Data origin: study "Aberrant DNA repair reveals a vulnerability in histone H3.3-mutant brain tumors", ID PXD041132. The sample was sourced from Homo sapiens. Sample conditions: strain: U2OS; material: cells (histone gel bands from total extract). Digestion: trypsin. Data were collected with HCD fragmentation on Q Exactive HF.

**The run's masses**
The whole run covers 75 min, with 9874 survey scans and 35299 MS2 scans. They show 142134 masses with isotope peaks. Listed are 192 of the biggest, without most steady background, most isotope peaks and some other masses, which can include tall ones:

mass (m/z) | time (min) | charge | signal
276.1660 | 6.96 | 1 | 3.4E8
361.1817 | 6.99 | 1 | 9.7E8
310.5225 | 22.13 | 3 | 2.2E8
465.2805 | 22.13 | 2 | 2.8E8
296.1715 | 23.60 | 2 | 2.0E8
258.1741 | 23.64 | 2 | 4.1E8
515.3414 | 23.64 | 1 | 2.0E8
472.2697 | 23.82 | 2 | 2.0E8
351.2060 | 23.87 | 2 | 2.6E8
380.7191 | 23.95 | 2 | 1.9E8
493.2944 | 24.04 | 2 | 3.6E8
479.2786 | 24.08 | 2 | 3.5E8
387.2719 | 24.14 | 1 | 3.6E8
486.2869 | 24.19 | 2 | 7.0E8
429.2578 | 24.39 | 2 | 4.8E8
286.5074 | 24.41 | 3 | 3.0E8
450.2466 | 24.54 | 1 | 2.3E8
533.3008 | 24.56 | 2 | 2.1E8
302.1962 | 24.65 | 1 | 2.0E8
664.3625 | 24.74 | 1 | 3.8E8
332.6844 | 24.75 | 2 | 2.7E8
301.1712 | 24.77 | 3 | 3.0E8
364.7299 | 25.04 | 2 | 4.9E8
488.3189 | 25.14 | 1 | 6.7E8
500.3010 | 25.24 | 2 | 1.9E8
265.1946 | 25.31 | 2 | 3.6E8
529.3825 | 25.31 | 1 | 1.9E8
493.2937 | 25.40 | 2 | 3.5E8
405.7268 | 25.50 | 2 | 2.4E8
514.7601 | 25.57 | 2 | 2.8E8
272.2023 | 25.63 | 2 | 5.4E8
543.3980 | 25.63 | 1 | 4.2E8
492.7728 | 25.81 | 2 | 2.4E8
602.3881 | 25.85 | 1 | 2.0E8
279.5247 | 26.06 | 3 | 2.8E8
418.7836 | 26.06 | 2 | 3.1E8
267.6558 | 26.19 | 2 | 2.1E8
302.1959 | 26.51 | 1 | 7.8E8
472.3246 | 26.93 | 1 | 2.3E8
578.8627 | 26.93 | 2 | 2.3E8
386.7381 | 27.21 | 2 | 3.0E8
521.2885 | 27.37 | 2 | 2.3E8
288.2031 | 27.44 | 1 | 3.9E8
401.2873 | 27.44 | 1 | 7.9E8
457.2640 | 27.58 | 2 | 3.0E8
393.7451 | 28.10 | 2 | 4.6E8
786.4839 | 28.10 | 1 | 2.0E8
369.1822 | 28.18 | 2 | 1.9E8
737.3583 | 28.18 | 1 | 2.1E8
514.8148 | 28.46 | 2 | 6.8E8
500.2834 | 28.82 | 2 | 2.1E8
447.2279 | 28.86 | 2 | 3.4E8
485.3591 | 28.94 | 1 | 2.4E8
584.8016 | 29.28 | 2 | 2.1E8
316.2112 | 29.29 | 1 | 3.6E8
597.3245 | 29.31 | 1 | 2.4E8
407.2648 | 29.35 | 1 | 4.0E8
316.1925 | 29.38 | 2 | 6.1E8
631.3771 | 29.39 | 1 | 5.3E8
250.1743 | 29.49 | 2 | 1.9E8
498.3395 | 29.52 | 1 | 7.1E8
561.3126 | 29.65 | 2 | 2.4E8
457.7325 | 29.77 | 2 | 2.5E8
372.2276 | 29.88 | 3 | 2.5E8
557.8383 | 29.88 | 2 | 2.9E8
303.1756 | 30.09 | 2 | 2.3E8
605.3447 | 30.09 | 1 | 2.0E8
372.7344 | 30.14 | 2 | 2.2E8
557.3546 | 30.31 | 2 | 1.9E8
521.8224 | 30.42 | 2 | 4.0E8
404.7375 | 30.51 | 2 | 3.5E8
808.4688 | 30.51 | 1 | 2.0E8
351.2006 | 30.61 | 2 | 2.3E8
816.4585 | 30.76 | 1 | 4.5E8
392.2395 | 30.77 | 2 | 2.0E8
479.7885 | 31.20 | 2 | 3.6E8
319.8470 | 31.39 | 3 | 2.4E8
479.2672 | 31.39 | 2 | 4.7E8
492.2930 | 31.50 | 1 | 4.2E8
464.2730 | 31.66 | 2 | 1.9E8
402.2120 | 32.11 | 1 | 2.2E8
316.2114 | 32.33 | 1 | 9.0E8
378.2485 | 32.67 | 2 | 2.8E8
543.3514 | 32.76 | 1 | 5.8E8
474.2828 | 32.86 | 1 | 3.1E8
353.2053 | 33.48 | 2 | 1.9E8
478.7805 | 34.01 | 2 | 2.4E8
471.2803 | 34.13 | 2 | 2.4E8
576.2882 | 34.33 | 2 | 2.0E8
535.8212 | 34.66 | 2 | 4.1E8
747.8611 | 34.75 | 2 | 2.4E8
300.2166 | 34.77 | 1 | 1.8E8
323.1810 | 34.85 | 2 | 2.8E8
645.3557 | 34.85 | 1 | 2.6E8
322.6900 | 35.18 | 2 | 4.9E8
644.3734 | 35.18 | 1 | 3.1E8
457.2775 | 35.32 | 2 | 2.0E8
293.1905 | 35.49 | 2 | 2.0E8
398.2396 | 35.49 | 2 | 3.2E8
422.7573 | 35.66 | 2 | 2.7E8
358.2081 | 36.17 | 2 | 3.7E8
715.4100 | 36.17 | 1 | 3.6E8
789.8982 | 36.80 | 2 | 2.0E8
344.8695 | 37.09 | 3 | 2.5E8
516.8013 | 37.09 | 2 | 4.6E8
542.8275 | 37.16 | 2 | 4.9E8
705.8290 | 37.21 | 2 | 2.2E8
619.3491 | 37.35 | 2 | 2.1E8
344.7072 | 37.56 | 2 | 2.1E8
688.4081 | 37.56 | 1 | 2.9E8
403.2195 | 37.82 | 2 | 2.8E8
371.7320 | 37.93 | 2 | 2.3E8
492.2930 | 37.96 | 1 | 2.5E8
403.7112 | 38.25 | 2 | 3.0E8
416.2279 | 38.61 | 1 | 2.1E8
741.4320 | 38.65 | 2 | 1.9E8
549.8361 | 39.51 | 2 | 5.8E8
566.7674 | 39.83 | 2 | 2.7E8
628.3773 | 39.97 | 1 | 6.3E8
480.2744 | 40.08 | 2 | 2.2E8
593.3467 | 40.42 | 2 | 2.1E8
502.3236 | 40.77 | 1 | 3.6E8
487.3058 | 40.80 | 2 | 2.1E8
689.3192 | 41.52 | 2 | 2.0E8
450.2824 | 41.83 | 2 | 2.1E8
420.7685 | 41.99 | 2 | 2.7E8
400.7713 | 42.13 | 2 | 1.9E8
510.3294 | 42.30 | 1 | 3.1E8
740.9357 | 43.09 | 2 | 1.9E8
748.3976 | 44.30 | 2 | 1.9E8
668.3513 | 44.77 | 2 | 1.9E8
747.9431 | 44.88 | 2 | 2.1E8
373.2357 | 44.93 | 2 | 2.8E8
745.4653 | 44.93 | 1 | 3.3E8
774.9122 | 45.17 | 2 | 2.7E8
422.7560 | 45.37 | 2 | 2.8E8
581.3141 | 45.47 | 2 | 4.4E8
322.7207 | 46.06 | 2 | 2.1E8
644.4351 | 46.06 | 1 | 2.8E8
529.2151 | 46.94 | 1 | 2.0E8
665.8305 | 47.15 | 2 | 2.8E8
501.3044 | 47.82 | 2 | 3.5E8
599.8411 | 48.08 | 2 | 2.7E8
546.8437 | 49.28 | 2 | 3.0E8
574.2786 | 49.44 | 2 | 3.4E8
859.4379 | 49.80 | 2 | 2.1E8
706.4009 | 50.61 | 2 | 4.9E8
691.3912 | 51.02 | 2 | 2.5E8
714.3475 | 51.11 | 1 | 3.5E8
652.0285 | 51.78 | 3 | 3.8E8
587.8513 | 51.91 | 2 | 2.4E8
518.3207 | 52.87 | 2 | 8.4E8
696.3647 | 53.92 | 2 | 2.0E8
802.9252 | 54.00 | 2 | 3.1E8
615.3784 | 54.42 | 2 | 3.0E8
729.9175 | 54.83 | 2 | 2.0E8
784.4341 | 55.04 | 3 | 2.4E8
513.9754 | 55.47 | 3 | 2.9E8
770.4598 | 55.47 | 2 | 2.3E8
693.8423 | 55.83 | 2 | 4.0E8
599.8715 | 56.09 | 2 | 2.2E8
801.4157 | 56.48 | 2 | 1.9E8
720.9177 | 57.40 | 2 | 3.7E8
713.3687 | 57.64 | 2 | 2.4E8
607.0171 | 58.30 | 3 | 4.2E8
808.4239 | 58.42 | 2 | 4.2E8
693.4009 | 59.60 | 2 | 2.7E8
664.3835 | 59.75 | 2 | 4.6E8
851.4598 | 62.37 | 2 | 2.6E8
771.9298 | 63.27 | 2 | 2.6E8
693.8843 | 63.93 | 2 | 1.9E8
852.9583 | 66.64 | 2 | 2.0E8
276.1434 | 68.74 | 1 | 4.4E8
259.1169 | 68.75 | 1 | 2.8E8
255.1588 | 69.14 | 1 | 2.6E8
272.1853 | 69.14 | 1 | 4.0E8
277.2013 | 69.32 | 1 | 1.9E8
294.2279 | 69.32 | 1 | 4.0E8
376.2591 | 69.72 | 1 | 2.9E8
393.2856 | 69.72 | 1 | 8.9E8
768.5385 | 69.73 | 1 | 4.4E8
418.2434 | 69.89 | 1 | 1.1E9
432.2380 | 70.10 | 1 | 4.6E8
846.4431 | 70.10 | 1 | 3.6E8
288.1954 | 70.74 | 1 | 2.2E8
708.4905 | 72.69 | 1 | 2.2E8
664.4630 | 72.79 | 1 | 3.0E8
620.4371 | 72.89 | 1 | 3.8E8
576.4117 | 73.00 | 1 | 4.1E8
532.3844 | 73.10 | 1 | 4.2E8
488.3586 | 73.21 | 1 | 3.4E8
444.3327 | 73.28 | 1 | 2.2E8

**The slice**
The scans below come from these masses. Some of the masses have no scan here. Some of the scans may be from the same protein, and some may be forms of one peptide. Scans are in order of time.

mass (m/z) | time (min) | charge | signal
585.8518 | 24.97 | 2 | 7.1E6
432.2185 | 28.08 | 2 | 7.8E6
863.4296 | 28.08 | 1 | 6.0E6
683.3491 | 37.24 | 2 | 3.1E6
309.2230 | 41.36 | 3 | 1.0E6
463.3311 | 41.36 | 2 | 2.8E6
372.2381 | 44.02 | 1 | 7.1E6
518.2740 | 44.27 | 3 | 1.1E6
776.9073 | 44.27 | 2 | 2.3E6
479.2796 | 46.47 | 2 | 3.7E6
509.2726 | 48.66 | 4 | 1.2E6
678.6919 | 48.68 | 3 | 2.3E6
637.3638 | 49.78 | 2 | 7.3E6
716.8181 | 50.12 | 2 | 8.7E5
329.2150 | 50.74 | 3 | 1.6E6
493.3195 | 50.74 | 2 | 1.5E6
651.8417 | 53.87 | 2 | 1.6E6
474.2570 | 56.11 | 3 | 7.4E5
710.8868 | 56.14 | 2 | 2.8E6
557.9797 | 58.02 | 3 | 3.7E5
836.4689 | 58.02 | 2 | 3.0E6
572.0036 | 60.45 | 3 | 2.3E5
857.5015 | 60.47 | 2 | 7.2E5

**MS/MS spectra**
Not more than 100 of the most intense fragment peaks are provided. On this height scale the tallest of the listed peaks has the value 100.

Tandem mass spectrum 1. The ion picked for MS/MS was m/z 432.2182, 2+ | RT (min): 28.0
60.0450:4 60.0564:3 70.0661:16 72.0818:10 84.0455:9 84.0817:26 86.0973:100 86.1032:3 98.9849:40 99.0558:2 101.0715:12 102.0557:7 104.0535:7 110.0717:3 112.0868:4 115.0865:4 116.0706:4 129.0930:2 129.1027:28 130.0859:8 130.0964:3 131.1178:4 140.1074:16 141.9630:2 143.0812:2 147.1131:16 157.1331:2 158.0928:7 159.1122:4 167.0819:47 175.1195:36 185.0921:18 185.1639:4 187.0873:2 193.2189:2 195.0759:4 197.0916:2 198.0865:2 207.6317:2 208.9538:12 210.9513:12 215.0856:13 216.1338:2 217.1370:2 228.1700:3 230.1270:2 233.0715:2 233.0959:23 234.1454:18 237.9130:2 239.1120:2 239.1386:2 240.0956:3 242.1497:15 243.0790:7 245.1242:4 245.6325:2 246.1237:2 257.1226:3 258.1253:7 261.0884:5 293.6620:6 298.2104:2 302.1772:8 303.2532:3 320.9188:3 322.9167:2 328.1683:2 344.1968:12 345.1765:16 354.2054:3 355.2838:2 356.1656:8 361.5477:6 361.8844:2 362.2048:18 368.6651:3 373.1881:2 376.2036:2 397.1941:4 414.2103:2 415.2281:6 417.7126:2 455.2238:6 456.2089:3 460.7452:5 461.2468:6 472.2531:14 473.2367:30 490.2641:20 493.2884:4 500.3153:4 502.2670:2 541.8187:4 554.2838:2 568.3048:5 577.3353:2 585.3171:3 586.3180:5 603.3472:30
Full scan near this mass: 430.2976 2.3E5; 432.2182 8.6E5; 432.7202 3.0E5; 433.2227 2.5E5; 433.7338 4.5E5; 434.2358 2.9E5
Potential peptides:
1) EMLQQSK [95%]
From: Heat shock protein HSP 90-beta (HSP90AB1, P08238) (or a close relative)
Annotated peaks: immonium S = 60.0450, immonium E-H2O = 84.0455, immonium K-NH3 = 84.0817, immonium L/I = 86.0973, immonium Q = 101.0715, a1 = 102.0557, immonium M = 104.0535, y1-H2O = 129.1027, y1-NH3 = 130.0859, y1 = 147.1131, y2-H2O = 216.1338, a2 = 233.0959, y2 = 234.1454, LQ internal = 242.1497, b2-H2O = 243.0790, y4^2 = 245.6325, QQ internal = 257.1226, b2 = 261.0884, y5-NH3^2 = 293.6620, y5^2 = 302.1772, y3-H2O = 344.1968, y3-NH3 = 345.1765, b3-H2O = 356.1656, y3 = 362.2048, MLQ internal = 373.1881, y4-H2O = 472.2531, y4-NH3 = 473.2367, y4 = 490.2641, y5-NH3 = 586.3180, y5 = 603.3472

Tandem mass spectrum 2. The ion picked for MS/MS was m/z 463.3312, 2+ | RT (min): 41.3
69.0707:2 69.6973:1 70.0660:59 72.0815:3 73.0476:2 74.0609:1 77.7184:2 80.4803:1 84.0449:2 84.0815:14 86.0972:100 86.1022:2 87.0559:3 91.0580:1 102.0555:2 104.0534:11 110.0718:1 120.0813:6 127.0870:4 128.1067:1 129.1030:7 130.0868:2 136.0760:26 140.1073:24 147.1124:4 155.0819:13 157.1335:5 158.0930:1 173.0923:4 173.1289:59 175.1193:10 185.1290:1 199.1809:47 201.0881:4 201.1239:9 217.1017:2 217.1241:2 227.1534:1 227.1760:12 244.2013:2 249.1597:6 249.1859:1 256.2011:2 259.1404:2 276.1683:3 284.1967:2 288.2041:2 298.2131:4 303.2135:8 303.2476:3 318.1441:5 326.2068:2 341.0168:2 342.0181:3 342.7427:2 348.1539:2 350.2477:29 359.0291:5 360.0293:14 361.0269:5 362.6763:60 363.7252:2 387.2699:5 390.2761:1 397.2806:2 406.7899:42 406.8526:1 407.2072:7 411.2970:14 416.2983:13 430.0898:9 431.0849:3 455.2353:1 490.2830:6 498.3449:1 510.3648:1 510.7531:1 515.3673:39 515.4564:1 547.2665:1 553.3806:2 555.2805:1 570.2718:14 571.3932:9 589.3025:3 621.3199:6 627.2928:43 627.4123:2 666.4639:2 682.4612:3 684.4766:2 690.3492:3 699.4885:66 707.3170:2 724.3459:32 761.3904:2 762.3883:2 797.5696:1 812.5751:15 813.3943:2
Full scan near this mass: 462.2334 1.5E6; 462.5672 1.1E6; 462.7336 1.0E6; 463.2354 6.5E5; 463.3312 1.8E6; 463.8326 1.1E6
Potential peptides:
1) ILK[+56.0262]VIRK [65%]
2) LLK[+56.0262]VIRK [25%]
From: Heat shock protein HSP 90-beta (HSP90AB1, P08238) (or a close relative)
Annotated peaks, assuming the first: immonium V = 72.0815, immonium K-NH3 = 84.0815, immonium L/I = 86.0972, y1-H2O = 129.1030, y1-NH3 = 130.0868, y1 = 147.1124, a2 = 199.1809, b2 = 227.1760, K[+56.0262]V-CO internal = 256.2011, K[+56.0262]V internal = 284.1967, LK[+56.0262] internal = 298.2131, y2 = 303.2135, y5^2 = 350.2477, b6^2 = 390.2761, LK[+56.0262]V internal = 397.2806, y6^2 = 406.7899, b3 = 411.2970, y3 = 416.2983, y4-NH3 = 498.3449, b4 = 510.3648, y4 = 515.3673, K[+56.0262]VIR internal = 553.3806, y5-NH3 = 682.4612, y5 = 699.4885, y6 = 812.5751

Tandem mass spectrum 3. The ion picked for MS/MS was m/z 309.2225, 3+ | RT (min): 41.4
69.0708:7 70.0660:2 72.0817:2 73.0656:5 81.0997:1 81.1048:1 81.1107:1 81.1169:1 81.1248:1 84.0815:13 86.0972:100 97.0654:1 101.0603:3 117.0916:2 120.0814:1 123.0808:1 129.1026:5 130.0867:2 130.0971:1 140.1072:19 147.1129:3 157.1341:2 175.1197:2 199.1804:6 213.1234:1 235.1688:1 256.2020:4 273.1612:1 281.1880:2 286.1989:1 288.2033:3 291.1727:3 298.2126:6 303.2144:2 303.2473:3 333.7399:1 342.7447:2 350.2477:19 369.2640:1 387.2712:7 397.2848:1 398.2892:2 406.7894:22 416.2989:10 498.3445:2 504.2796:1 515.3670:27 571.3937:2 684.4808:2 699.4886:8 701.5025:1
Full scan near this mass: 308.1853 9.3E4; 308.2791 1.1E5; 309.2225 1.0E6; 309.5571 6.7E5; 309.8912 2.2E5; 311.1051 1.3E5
Potential peptides:
1) ILK[+56.0262]VIRK [65%]
2) LLK[+56.0262]VIRK [25%]
From: Heat shock protein HSP 90-beta (HSP90AB1, P08238) (or a close relative)
Annotated peaks, assuming the first: immonium V = 72.0817, immonium K-NH3 = 84.0815, immonium L/I = 86.0972, y1-H2O = 129.1026, y1-NH3 = 130.0867, y1 = 147.1129, a2 = 199.1804, LK[+56.0262] internal = 298.2126, y2 = 303.2144, y5^2 = 350.2477, VIR internal = 369.2640, y3-H2O = 398.2892, y6^2 = 406.7894, y3 = 416.2989, y4-NH3 = 498.3445, y4 = 515.3670, y5 = 699.4886

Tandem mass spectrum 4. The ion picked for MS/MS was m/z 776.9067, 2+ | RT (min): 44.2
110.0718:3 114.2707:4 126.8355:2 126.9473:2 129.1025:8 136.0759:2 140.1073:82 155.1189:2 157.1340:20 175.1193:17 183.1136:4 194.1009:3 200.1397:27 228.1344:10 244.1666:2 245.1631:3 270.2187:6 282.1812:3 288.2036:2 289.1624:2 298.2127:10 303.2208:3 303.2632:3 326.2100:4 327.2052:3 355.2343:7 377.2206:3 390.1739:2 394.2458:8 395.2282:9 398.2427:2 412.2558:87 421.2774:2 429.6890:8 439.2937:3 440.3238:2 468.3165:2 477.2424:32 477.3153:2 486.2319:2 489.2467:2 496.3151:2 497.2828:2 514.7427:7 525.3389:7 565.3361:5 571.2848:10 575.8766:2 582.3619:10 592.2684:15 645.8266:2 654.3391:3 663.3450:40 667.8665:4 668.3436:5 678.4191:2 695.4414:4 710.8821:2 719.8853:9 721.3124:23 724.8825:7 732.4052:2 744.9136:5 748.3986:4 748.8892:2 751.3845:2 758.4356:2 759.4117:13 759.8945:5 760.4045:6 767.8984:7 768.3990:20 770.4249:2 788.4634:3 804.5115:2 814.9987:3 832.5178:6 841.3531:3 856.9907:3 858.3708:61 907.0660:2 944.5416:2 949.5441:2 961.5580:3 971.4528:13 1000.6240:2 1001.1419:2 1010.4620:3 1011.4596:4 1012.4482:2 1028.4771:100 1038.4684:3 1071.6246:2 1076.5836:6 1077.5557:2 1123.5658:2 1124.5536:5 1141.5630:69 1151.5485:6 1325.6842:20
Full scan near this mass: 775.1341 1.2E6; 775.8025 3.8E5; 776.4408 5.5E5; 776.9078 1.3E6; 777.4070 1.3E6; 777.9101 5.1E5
Potential peptides:
1) NLK[+56.0262]LGIHEDSTNR [90%]
From: Heat shock protein HSP 90-beta (HSP90AB1, P08238)
Annotated peaks: immonium H = 110.0718, y1 = 175.1193, a2 = 200.1397, b2 = 228.1344, LK[+56.0262]-CO internal = 270.2187, y2 = 289.1624, LK[+56.0262] internal = 298.2127, K[+56.0262]LG internal = 355.2343, b3-H2O = 394.2458, b3-NH3 = 395.2282, b3 = 412.2558, y7^2 = 429.6890, LK[+56.0262]LG internal = 468.3165, y4 = 477.2424, y8^2 = 486.2319, y9^2 = 514.7427, b4 = 525.3389, b5-NH3 = 565.3361, y10^2 = 571.2848, b5 = 582.3619, y5 = 592.2684, y11-H2O^2 = 654.3391, y11^2 = 663.3450, b6-NH3 = 678.4191, b6 = 695.4414, y12-H2O^2 = 710.8821, y12^2 = 719.8853, y6 = 721.3124, parent-H2O^2 = 767.8984, parent-NH3^2 = 768.3990, y7 = 858.3708, y8 = 971.4528, y9-H2O = 1010.4620, y9-NH3 = 1011.4596, y9 = 1028.4771, b9 = 1076.5836, y10 = 1141.5630, y11 = 1325.6842

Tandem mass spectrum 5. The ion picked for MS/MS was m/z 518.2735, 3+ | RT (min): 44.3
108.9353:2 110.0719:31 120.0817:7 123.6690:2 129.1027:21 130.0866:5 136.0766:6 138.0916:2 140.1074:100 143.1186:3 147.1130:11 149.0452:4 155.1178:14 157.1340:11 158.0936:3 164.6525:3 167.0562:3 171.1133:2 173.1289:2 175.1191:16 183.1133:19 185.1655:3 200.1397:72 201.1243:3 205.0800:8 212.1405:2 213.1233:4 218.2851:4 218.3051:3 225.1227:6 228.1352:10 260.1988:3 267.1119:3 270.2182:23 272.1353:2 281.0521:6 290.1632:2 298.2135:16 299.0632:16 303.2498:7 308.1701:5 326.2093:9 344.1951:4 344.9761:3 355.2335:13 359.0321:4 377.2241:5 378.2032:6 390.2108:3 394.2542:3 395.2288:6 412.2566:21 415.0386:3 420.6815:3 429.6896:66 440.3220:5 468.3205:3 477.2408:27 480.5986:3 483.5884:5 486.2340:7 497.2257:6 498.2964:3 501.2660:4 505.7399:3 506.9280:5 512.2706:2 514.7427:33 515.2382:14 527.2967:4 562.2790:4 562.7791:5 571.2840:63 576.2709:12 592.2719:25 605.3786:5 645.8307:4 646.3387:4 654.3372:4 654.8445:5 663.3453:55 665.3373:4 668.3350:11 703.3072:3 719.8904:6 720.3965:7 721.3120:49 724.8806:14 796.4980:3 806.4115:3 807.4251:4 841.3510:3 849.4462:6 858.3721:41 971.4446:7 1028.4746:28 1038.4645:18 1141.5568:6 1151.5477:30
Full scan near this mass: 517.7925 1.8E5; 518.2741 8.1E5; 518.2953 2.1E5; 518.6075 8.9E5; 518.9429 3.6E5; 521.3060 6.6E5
The same neutral mass as scan 4, at another charge and at about the same time. Shared peaks include that scan's y7^2, y8^2, y9, y9^2, y10, y10^2, y11^2 and y12^2.
Potential peptides:
1) NLK[+56.0262]LGIHEDSTNR [90%]
From: Heat shock protein HSP 90-beta (HSP90AB1, P08238)
Annotated peaks: immonium H = 110.0719, LG-CO internal = 143.1186, y1-NH3 = 158.0936, LG internal = 171.1133, y1 = 175.1191, a2 = 200.1397, b2 = 228.1352, HE internal = 267.1119, LK[+56.0262]-CO internal = 270.2182, y2-NH3 = 272.1353, LK[+56.0262] internal = 298.2135, GIH internal = 308.1701, K[+56.0262]LG internal = 355.2335, y3 = 390.2108, b3-NH3 = 395.2288, b3 = 412.2566, y7-H2O^2 = 420.6815, y7^2 = 429.6896, LK[+56.0262]LG internal = 468.3205, y4 = 477.2408, y8^2 = 486.2340, y9-H2O^2 = 505.7399, parent-H2O^3 = 512.2706, y9^2 = 514.7427, y10-H2O^2 = 562.2790, y10-H2O^2 M+1 = 562.7791, y10^2 = 571.2840, y5 = 592.2719, y11-H2O^2 = 654.3372, y11-H2O^2 M+1 = 654.8445, y11^2 = 663.3453, y6-H2O = 703.3072, y12^2 = 719.8904, y12^2 M+1 = 720.3965, y6 = 721.3120, y7-NH3 = 841.3510, y7 = 858.3721, y9 = 1028.4746, y10 = 1141.5568

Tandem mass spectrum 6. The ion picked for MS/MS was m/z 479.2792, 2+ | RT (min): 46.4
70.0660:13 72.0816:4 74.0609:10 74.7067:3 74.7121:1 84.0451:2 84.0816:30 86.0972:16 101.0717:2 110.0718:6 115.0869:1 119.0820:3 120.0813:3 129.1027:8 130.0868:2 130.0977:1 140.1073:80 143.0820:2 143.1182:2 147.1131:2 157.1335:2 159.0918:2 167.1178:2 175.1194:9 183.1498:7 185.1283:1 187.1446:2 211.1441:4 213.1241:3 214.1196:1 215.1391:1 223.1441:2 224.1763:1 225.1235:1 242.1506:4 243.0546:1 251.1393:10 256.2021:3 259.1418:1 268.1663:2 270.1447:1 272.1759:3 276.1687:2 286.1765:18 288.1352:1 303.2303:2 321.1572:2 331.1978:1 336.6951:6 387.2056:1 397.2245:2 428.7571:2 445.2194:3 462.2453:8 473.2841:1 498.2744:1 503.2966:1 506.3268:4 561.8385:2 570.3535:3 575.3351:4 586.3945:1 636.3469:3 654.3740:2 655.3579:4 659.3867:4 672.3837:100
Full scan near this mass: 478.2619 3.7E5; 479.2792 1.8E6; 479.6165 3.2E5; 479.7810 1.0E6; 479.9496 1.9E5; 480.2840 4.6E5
Potential peptides:
1) TK[+56.0262]PIWTR [90%]
From: Heat shock protein HSP 90-beta (HSP90AB1, P08238) (or a close relative)
Annotated peaks: immonium P = 70.0660, a1 = 74.0609, immonium L/I = 86.0972, immonium W = 159.0918, y1 = 175.1194, PI-CO internal = 183.1498, PI internal = 211.1441, y2-NH3 = 259.1418, b2-H2O = 268.1663, y2 = 276.1687, b2 = 286.1765, WT internal = 288.1352, y5^2 = 336.6951, PIW internal = 397.2245, y6^2 = 428.7571, y3-NH3 = 445.2194, y3 = 462.2453, PIWT internal = 498.2744, y4 = 575.3351, y5-H2O = 654.3740, y5-NH3 = 655.3579, y5 = 672.3837

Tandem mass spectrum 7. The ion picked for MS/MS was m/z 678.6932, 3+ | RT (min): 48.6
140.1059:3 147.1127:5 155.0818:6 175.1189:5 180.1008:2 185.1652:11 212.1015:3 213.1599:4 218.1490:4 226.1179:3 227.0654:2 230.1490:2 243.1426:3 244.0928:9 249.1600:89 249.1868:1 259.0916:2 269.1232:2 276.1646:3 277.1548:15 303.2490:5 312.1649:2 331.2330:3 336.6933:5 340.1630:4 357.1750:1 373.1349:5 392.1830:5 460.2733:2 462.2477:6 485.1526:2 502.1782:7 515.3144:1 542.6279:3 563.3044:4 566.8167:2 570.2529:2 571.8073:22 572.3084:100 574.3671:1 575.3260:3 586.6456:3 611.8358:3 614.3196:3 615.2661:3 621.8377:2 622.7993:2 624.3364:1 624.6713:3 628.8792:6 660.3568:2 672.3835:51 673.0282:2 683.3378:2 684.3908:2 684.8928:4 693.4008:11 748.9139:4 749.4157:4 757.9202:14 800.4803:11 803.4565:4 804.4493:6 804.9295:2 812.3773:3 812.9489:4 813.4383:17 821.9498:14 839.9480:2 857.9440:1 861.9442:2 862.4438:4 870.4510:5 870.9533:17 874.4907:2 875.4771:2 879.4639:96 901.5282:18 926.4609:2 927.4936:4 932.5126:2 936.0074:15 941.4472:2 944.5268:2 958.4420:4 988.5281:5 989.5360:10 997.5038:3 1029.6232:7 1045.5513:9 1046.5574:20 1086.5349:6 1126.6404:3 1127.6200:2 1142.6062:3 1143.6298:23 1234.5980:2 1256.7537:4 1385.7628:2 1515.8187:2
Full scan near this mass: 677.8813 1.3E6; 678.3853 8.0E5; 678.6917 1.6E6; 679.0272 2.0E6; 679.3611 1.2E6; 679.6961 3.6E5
Compared with scan 6, this peptide measures about 1076.51 Da heavier. The peaks in common include that scan's y1, y2, y3, y4, y5 and y5^2.
Potential peptides:
1) YIDQEELNKTKPIWTR [99%]
From: Heat shock protein HSP 90-beta (HSP90AB1, P08238) (or a close relative)
Annotated peaks: y1 = 175.1189, KT internal = 230.1490, DQ internal = 244.0928, a2 = 249.1600, EE internal = 259.0916, y2 = 276.1646, b2 = 277.1548, y5^2 = 336.6933, IDQ internal = 357.1750, DQE internal = 373.1349, b3 = 392.1830, y3 = 462.2477, DQEE internal = 502.1782, y8^2 = 515.3144, y4 = 575.3260, y14^3 = 586.6456, y15^3 = 624.3364, y15^3 M+1 = 624.6713, y10^2 = 628.8792, y5 = 672.3835, y11-H2O^2 = 684.3908, y11-NH3^2 = 684.8928, y11^2 = 693.4008, y12-H2O^2 = 748.9139, y12-NH3^2 = 749.4157, y12^2 = 757.9202, y6 = 800.4803, y13-H2O^2 = 812.9489, y13-NH3^2 = 813.4383, y13^2 = 821.9498, y14-H2O^2 = 870.4510, b14-H2O^2 = 870.9533, y14^2 = 879.4639, y7 = 901.5282, y15-NH3^2 = 927.4936, y15^2 = 936.0074, y8 = 1029.6232, y9-NH3 = 1126.6404, b10 = 1234.5980, y10 = 1256.7537

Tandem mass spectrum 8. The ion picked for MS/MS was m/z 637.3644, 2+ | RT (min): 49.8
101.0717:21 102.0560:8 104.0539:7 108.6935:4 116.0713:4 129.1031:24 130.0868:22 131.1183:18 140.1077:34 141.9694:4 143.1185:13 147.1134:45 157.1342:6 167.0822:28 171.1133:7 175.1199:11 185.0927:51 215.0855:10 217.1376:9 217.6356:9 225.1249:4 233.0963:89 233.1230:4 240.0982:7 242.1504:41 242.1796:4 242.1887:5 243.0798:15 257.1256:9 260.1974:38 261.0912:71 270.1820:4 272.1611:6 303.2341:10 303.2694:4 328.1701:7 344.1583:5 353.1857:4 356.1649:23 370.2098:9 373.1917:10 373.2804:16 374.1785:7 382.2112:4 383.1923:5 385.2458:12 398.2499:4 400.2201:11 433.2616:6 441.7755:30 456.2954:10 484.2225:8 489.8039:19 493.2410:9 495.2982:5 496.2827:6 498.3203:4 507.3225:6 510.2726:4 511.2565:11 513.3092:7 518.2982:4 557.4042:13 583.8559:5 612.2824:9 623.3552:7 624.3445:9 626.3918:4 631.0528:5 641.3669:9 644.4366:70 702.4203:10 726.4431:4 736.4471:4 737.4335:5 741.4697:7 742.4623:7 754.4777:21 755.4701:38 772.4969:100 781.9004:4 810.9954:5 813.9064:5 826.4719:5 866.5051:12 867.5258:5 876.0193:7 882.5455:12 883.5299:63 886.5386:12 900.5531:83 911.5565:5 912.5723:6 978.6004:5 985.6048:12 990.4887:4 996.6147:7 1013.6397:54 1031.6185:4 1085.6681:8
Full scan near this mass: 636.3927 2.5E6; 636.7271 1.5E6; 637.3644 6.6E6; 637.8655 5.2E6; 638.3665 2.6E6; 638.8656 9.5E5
Compared with scan 1, the neutral mass is about 410.29 Da heavier. The peaks in common include scan 1's b2 and y1. Moved by the same mass, divided by the ion's charge: that scan's y2 to 644.4366 (y5 here), y3 to 772.4969 (y6 here), y4 to 900.5531 (y7 here), y5 to 1013.6397 (y8 here), y5^2 to 507.3225 (y8^2 here).
Potential peptides:
1) EMLQQSK[+56.0262]ILK [90%]
From: Heat shock protein HSP 90-beta (HSP90AB1, P08238) (or a close relative)
Annotated peaks: immonium Q = 101.0717, a1 = 102.0560, immonium M = 104.0539, y1-H2O = 129.1031, y1-NH3 = 130.0868, y1 = 147.1134, a2 = 233.0963, LQ internal = 242.1504, y2-H2O = 242.1887, b2-H2O = 243.0798, QQ internal = 257.1256, y2 = 260.1974, b2 = 261.0912, SK[+56.0262] internal = 272.1611, QQS internal = 344.1583, b3-H2O = 356.1649, LQQ internal = 370.2098, MLQ internal = 373.1917, y3 = 373.2804, b3 = 374.1785, QSK[+56.0262]-H2O internal = 382.2112, SK[+56.0262]I internal = 385.2458, QSK[+56.0262] internal = 400.2201, y7-H2O^2 = 441.7755, b4-H2O = 484.2225, y8-H2O^2 = 498.3203, y8^2 = 507.3225, y4 = 557.4042, b5-H2O = 612.2824, y5 = 644.4366, y6-H2O = 754.4777, y6-NH3 = 755.4701, y6 = 772.4969, y7-H2O = 882.5455, y7-NH3 = 883.5299, y7 = 900.5531, y8-NH3 = 996.6147, y8 = 1013.6397

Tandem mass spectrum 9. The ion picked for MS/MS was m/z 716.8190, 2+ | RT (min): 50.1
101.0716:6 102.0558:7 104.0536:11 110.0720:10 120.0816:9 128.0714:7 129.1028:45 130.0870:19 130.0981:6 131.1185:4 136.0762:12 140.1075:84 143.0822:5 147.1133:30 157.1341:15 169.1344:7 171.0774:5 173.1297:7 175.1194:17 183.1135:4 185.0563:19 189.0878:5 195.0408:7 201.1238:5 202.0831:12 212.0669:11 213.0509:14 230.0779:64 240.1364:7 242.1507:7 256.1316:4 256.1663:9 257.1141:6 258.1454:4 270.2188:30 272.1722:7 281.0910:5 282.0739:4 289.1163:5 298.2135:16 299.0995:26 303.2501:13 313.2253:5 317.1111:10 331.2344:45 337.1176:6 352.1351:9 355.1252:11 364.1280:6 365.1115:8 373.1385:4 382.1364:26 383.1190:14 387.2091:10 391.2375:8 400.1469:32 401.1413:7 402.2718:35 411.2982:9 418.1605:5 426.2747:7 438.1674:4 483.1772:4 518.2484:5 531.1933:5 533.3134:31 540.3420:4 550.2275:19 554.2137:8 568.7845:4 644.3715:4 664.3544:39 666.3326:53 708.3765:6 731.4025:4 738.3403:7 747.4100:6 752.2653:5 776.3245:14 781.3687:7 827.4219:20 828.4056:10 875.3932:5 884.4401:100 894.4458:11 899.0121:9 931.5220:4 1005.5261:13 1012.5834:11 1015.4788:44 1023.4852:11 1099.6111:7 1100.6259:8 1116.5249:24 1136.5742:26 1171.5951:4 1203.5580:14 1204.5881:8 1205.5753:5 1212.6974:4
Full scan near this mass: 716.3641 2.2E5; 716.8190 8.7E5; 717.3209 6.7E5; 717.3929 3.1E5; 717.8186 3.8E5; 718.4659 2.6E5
Potential peptides:
1) DNSTMGYMMAK[+56.0262]K [90%]
From: Heat shock protein HSP 90-beta (HSP90AB1, P08238) (or a close relative)
Annotated peaks: immonium M = 104.0536, y1-H2O = 129.1028, y1-NH3 = 130.0870, immonium Y = 136.0762, y1 = 147.1133, ST-H2O internal = 171.0774, ST internal = 189.0878, a2 = 202.0831, b2-H2O = 212.0669, b2-NH3 = 213.0509, b2 = 230.0779, AK[+56.0262] internal = 256.1663, a3 = 289.1163, b3-H2O = 299.0995, y2-H2O = 313.2253, b3 = 317.1111, y2 = 331.2344, MGY internal = 352.1351, MAK[+56.0262] internal = 387.2091, b4-H2O = 400.1469, y3 = 402.2718, b4 = 418.1605, MGYM internal = 483.1772, MMAK[+56.0262] internal = 518.2484, b5-H2O = 531.1933, y4 = 533.3134, y5 = 664.3544, b7-NH3 = 752.2653, y6 = 827.4219, y7 = 884.4401, y8 = 1015.4788, y9 = 1116.5249, y10 = 1203.5580

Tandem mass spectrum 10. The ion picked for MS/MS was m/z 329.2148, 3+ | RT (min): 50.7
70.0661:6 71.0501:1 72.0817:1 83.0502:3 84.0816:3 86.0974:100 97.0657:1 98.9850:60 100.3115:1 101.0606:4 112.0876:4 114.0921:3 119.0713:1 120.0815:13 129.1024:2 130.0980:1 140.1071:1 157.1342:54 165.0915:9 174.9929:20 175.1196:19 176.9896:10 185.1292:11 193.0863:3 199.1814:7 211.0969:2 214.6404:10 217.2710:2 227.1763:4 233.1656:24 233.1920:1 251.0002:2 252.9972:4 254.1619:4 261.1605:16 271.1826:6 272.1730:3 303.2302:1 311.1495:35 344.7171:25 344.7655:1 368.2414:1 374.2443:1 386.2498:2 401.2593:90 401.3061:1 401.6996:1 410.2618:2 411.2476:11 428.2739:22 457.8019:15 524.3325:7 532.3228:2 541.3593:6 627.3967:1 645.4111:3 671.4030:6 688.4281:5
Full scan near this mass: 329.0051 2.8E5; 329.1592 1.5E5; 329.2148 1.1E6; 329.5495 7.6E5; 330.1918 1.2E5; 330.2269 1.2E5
Potential peptides:
1) ALLFIPRR [99%]
From: Heat shock protein HSP 90-beta (HSP90AB1, P08238)
Annotated peaks: immonium P = 70.0661, immonium L/I = 86.0974, immonium R-NH3 = 112.0876, immonium F = 120.0815, a2 = 157.1342, y1 = 175.1196, b2 = 185.1292, LL-CO internal = 199.1814, y3^2 = 214.6404, LL internal = 227.1763, LF-CO internal = 233.1656, PR internal = 254.1619, LF internal = 261.1605, y4^2 = 271.1826, y5^2 = 344.7171, LLF internal = 374.2443, y6^2 = 401.2593, y3-H2O = 410.2618, y3-NH3 = 411.2476, y3 = 428.2739, y7^2 = 457.8019, y4-NH3 = 524.3325, y4 = 541.3593, y5-NH3 = 671.4030, y5 = 688.4281

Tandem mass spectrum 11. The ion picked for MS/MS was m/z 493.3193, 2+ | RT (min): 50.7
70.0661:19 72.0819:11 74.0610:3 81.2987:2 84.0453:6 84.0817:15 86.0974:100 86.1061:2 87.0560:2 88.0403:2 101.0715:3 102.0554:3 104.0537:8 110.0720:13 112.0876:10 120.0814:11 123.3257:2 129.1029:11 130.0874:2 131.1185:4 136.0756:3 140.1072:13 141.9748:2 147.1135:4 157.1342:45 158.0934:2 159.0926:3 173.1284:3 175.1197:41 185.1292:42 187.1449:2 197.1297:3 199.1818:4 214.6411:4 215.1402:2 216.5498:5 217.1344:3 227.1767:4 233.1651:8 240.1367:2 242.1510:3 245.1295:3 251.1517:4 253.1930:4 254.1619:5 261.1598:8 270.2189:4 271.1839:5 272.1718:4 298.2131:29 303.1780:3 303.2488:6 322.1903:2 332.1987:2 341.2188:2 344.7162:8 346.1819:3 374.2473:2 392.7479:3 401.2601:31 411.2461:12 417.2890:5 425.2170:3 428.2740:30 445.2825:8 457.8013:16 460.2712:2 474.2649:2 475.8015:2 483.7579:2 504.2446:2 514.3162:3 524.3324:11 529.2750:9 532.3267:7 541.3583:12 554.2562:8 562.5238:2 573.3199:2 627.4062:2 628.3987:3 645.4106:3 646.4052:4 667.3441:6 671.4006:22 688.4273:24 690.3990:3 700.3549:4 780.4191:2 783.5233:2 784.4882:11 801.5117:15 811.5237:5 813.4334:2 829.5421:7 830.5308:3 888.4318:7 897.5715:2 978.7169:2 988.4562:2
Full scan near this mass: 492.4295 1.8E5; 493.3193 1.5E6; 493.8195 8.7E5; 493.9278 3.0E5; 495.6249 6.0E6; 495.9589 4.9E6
Same neutral mass as scan 10, in a different charge state and at about the same time. The peaks in common include scan 10's y1, y3, y4, y4^2, y5, y5^2, y6^2 and y7^2.
Potential peptides:
1) ALLFIPRR [99%]
From: Heat shock protein HSP 90-beta (HSP90AB1, P08238)
Annotated peaks: immonium P = 70.0661, immonium L/I = 86.0974, immonium R-NH3 = 112.0876, immonium F = 120.0814, a2 = 157.1342, y1-NH3 = 158.0934, y1 = 175.1197, b2 = 185.1292, LL-CO internal = 199.1818, LL internal = 227.1767, LF-CO internal = 233.1651, PR internal = 254.1619, LF internal = 261.1598, a3 = 270.2189, y4^2 = 271.1839, b3 = 298.2131, y5^2 = 344.7162, LLF internal = 374.2473, y6-NH3^2 = 392.7479, y6^2 = 401.2601, y3-NH3 = 411.2461, a4 = 417.2890, y3 = 428.2740, b4 = 445.2825, y7^2 = 457.8013, FIPR internal = 514.3162, y4-NH3 = 524.3324, y4 = 541.3583, y5-NH3 = 671.4006, y5 = 688.4273, a7 = 783.5233, y6-NH3 = 784.4882, y6 = 801.5117, b7 = 811.5237, y7-NH3 = 897.5715

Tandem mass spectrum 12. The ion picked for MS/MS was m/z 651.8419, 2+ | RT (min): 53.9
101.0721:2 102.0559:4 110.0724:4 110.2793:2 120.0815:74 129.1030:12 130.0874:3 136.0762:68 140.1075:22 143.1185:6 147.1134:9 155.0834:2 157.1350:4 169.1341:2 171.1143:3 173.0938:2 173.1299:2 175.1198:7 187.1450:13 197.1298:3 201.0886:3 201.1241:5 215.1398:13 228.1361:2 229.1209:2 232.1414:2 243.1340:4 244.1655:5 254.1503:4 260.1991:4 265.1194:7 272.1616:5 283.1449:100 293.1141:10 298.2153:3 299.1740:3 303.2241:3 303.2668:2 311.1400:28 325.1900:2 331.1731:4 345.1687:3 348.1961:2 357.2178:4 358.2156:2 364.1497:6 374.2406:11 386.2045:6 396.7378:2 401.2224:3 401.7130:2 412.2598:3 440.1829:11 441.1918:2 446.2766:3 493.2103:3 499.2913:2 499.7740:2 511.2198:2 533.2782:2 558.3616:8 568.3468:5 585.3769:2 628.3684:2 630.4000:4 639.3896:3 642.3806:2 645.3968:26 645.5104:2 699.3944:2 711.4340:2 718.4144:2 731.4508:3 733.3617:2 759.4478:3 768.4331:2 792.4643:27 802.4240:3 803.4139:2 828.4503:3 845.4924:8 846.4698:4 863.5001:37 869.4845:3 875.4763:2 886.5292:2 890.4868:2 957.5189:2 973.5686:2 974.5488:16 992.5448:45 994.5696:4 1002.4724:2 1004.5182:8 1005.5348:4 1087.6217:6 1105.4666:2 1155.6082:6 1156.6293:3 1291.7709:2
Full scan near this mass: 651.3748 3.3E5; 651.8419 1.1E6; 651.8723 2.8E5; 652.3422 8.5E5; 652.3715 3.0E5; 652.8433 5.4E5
Potential peptides:
1) FYEAFSK[+56.0262]NLK [90%]
From: Heat shock protein HSP 90-beta (HSP90AB1, P08238)
Annotated peaks: immonium E = 102.0559, immonium F = 120.0815, y1-H2O = 129.1030, y1-NH3 = 130.0874, immonium Y = 136.0762, y1 = 147.1134, EA-CO internal = 173.0938, EA internal = 201.0886, NL internal = 228.1361, SK[+56.0262]-CO internal = 244.1655, SK[+56.0262]-H2O internal = 254.1503, y2 = 260.1991, YE-CO internal = 265.1194, SK[+56.0262] internal = 272.1616, a2 = 283.1449, YE internal = 293.1141, K[+56.0262]N internal = 299.1740, b2 = 311.1400, y3-NH3 = 357.2178, YEA internal = 364.1497, y3 = 374.2406, SK[+56.0262]N internal = 386.2045, y6^2 = 396.7378, K[+56.0262]NL internal = 412.2598, b3 = 440.1829, b4-H2O = 493.2103, SK[+56.0262]NL internal = 499.2913, b4 = 511.2198, y4 = 558.3616, y5-NH3 = 628.3684, y5 = 645.3968, y6 = 792.4643, y7-H2O = 845.4924, y7-NH3 = 846.4698, y7 = 863.5001, y8 = 992.5448, y9 = 1155.6082

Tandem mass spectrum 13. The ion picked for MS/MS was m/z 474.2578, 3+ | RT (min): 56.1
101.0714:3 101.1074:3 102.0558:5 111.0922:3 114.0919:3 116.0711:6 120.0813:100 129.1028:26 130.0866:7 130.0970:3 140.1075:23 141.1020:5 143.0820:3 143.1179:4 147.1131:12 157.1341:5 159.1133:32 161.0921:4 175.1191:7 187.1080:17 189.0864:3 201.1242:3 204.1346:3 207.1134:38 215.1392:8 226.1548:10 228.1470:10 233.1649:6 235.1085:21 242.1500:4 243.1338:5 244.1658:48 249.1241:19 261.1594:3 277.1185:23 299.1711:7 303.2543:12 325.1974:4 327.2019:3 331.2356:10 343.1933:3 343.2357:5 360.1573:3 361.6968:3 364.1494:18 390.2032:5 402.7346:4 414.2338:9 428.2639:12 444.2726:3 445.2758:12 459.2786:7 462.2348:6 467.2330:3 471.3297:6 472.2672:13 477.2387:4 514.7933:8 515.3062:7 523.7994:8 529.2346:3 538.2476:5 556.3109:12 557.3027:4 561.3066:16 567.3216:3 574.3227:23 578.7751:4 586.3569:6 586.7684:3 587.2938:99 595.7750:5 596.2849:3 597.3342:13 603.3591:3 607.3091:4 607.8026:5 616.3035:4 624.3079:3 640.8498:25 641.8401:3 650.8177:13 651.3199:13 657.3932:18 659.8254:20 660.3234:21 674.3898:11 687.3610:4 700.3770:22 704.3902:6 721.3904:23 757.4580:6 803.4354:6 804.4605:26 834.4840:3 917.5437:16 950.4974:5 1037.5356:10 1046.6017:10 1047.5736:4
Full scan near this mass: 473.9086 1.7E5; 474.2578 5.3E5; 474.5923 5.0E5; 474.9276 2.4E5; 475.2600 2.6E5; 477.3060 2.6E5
Potential peptides:
1) RAPFDLFENK[+56.0262]K [90%]
From: Heat shock protein HSP 90-beta (HSP90AB1, P08238) (or a close relative)
Annotated peaks: immonium K = 101.1074, immonium E = 102.0558, immonium F = 120.0813, y1-H2O = 129.1028, y1-NH3 = 130.0866, y1 = 147.1131, b2 = 228.1470, b3 = 325.1974, y2 = 331.2356, PFD internal = 360.1573, LFE internal = 390.2032, a4 = 444.2726, y3 = 445.2758, b4 = 472.2672, y4-H2O = 556.3109, y4-NH3 = 557.3027, y4 = 574.3227, b5 = 587.2938, y10-NH3^2 = 624.3079, b6 = 700.3770, y5 = 721.3904, y6 = 834.4840

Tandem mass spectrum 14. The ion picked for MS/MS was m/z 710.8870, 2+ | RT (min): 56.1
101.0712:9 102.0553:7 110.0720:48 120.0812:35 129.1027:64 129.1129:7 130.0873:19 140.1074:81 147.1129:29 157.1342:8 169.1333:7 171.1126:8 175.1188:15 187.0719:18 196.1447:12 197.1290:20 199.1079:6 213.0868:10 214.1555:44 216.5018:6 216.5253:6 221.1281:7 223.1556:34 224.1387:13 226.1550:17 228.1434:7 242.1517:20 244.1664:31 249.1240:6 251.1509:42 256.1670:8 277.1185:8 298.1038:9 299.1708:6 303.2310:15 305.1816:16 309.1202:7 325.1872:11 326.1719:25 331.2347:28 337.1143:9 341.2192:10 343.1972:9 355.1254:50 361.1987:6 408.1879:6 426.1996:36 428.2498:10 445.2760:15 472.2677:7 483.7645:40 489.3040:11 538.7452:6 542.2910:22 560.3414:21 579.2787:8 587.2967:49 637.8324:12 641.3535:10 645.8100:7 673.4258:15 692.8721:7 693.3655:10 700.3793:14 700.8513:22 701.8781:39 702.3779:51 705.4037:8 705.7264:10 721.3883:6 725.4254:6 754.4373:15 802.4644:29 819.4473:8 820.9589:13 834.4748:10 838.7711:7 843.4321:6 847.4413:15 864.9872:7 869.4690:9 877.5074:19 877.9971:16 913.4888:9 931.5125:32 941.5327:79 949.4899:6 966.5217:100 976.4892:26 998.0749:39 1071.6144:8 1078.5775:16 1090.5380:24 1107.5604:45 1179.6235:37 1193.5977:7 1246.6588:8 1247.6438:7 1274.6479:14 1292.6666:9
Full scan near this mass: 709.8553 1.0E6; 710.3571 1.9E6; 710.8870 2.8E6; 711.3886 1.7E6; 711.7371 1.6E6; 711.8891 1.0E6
Same neutral mass as scan 13, at another charge and at about the same time. Shared peaks include that scan's b4, b5, b6, y1, y2, y3, y5 and y6.
Potential peptides:
1) RAPFDLFENK[+56.0262]K [90%]
From: Heat shock protein HSP 90-beta (HSP90AB1, P08238) (or a close relative)
Annotated peaks: immonium E = 102.0553, immonium F = 120.0812, y1-H2O = 129.1027, a1 = 129.1129, y1-NH3 = 130.0873, y1 = 147.1129, b2 = 228.1434, y2 = 331.2347, y5^2 = 361.1987, y3-NH3 = 428.2498, y3 = 445.2760, b4 = 472.2677, b5 = 587.2967, b10^2 = 637.8324, b6 = 700.3793, parent-H2O^2 = 701.8781, parent-NH3^2 = 702.3779, y5 = 721.3883, a7 = 819.4473, y6 = 834.4748, b7 = 847.4413, y7 = 949.4899, b8 = 976.4892, y8-H2O = 1078.5775, b9 = 1090.5380, y10-H2O = 1246.6588, y10-NH3 = 1247.6438, b10 = 1274.6479

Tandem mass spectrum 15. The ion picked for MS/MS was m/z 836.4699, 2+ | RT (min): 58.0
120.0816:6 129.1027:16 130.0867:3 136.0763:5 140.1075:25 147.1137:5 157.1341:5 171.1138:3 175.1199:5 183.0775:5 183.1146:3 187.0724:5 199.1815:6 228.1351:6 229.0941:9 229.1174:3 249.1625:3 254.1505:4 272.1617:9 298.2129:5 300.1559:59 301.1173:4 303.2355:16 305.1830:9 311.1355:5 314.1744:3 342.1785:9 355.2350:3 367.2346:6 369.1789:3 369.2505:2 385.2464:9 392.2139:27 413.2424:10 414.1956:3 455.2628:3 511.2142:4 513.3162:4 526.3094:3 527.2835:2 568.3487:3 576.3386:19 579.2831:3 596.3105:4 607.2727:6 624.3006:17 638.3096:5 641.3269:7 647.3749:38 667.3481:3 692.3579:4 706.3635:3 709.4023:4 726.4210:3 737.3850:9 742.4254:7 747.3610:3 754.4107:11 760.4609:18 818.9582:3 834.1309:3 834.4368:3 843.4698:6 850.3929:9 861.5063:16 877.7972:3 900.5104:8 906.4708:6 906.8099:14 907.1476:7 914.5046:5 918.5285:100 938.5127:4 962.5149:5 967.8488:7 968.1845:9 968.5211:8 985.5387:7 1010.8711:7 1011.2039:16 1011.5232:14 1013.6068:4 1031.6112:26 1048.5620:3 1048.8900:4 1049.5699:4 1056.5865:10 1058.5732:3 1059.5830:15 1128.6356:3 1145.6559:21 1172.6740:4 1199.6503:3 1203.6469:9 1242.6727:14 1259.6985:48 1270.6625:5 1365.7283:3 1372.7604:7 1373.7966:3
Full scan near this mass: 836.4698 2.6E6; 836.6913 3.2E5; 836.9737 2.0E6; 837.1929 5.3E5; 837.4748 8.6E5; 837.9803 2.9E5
Potential peptides:
1) ADLINNLGTIAK[+56.0262]SGTK [90%]
From: Heat shock protein HSP 90-beta (HSP90AB1, P08238) (or a close relative)
Annotated peaks: y1-H2O = 129.1027, y1-NH3 = 130.0867, y1 = 147.1137, LG internal = 171.1138, b2 = 187.0724, IN internal = 228.1351, NN internal = 229.0941, DL internal = 229.1174, a3 = 272.1617, b3 = 300.1559, y3 = 305.1830, INN internal = 342.1785, IAK[+56.0262] internal = 369.2505, a4 = 385.2464, y4 = 392.2139, b4 = 413.2424, LINN internal = 455.2628, b5 = 527.2835, y5 = 576.3386, b6-NH3 = 624.3006, b6 = 641.3269, y6 = 647.3749, a7 = 726.4210, b7-NH3 = 737.3850, b7 = 754.4107, y7 = 760.4609, y8 = 861.5063, y9-H2O = 900.5104, y9 = 918.5285, y10-H2O = 1013.6068, y10 = 1031.6112, y11-NH3 = 1128.6356, y11 = 1145.6559, y12-NH3 = 1242.6727, y12 = 1259.6985

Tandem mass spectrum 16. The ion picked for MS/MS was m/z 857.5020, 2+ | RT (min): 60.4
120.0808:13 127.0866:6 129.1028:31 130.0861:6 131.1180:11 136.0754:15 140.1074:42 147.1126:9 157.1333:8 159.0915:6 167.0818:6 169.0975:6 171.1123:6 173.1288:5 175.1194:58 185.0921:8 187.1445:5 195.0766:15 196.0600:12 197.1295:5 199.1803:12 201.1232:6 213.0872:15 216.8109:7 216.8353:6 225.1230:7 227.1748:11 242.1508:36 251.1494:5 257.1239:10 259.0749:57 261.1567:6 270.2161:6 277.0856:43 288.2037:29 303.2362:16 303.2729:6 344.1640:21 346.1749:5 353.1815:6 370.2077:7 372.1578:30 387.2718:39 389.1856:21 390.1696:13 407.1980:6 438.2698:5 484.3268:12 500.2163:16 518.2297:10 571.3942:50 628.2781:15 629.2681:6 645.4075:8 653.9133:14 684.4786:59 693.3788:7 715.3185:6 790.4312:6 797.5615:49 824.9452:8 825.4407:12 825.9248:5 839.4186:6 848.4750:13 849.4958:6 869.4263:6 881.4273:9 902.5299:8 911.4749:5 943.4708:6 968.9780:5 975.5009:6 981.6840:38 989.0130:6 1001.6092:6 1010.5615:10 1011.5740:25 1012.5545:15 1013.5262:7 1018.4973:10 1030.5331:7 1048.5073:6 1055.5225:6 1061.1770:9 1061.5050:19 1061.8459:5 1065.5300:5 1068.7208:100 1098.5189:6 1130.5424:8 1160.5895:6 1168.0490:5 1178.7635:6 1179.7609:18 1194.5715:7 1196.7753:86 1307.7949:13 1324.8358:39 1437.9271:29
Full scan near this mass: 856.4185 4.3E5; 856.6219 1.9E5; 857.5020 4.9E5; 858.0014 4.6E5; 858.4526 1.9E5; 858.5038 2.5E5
Potential peptides:
1) EM[+15.9949]LQQSK[+56.0262]ILK[+56.0262]VIR [90%]
From: Heat shock protein HSP 90-beta (HSP90AB1, P08238) (or a close relative)
Annotated peaks: y1 = 175.1194, IL-CO internal = 199.1803, b2-CH4SO = 213.0872, IL internal = 227.1748, LQ internal = 242.1508, QQ internal = 257.1239, b2-H2O = 259.0749, b2 = 277.0856, y2 = 288.2037, LQQ internal = 370.2077, b3-H2O = 372.1578, y3 = 387.2718, M[+15.9949]LQ internal = 389.1856, b3 = 390.1696, b4-H2O = 500.2163, b4 = 518.2297, y4 = 571.3942, b5-H2O = 628.2781, y10-H2O^2 = 653.9133, y5 = 684.4786, y6 = 797.5615, y7 = 981.6840, b8 = 1030.5331, y8 = 1068.7208, y9-H2O = 1178.7635, y9 = 1196.7753, y10 = 1324.8358, y11 = 1437.9271

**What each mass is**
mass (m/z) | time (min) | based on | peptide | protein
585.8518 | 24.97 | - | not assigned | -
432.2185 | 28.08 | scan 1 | EMLQQSK | HSP90AB1 (or a close relative)
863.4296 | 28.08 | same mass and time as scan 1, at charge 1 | EMLQQSK | HSP90AB1 (or a close relative)
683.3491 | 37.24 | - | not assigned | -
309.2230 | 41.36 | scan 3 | ILK[+56.0262]VIRK (I or L uncertain) | HSP90AB1 (or a close relative)
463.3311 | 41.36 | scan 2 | ILK[+56.0262]VIRK (I or L uncertain) | HSP90AB1 (or a close relative)
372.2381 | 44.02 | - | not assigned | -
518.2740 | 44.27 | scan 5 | NLK[+56.0262]LGIHEDSTNR | HSP90AB1
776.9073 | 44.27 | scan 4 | NLK[+56.0262]LGIHEDSTNR | HSP90AB1
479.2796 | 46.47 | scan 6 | TK[+56.0262]PIWTR | HSP90AB1 (or a close relative)
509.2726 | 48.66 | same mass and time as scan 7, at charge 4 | YIDQEELNKTKPIWTR | HSP90AB1 (or a close relative)
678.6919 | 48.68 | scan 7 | YIDQEELNKTKPIWTR | HSP90AB1 (or a close relative)
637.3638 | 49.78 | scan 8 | EMLQQSK[+56.0262]ILK | HSP90AB1 (or a close relative)
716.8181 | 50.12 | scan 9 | DNSTMGYMMAK[+56.0262]K | HSP90AB1 (or a close relative)
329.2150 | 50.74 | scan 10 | ALLFIPRR | HSP90AB1
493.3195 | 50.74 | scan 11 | ALLFIPRR | HSP90AB1
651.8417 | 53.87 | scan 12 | FYEAFSK[+56.0262]NLK | HSP90AB1
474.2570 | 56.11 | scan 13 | RAPFDLFENK[+56.0262]K | HSP90AB1 (or a close relative)
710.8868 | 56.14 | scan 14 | RAPFDLFENK[+56.0262]K | HSP90AB1 (or a close relative)
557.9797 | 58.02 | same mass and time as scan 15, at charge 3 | ADLINNLGTIAK[+56.0262]SGTK | HSP90AB1 (or a close relative)
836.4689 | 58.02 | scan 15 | ADLINNLGTIAK[+56.0262]SGTK | HSP90AB1 (or a close relative)
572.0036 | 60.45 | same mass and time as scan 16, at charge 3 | EM[+15.9949]LQQSK[+56.0262]ILK[+56.0262]VIR | HSP90AB1 (or a close relative)
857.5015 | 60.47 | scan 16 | EM[+15.9949]LQQSK[+56.0262]ILK[+56.0262]VIR | HSP90AB1 (or a close relative)

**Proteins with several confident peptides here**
- Scans 1, 2, 3, 4, 5, 6, 7, 8, 9, 10, 11, 12, 13, 14, 15 and 16: 12 peptides of Heat shock protein HSP 90-beta (HSP90AB1, P08238). These scans cover residues 96-111, 276-291, 331-348, 393-406, 429-448 and 613-624 of its 724 residues. 9 of the peptides could also come from a close relative.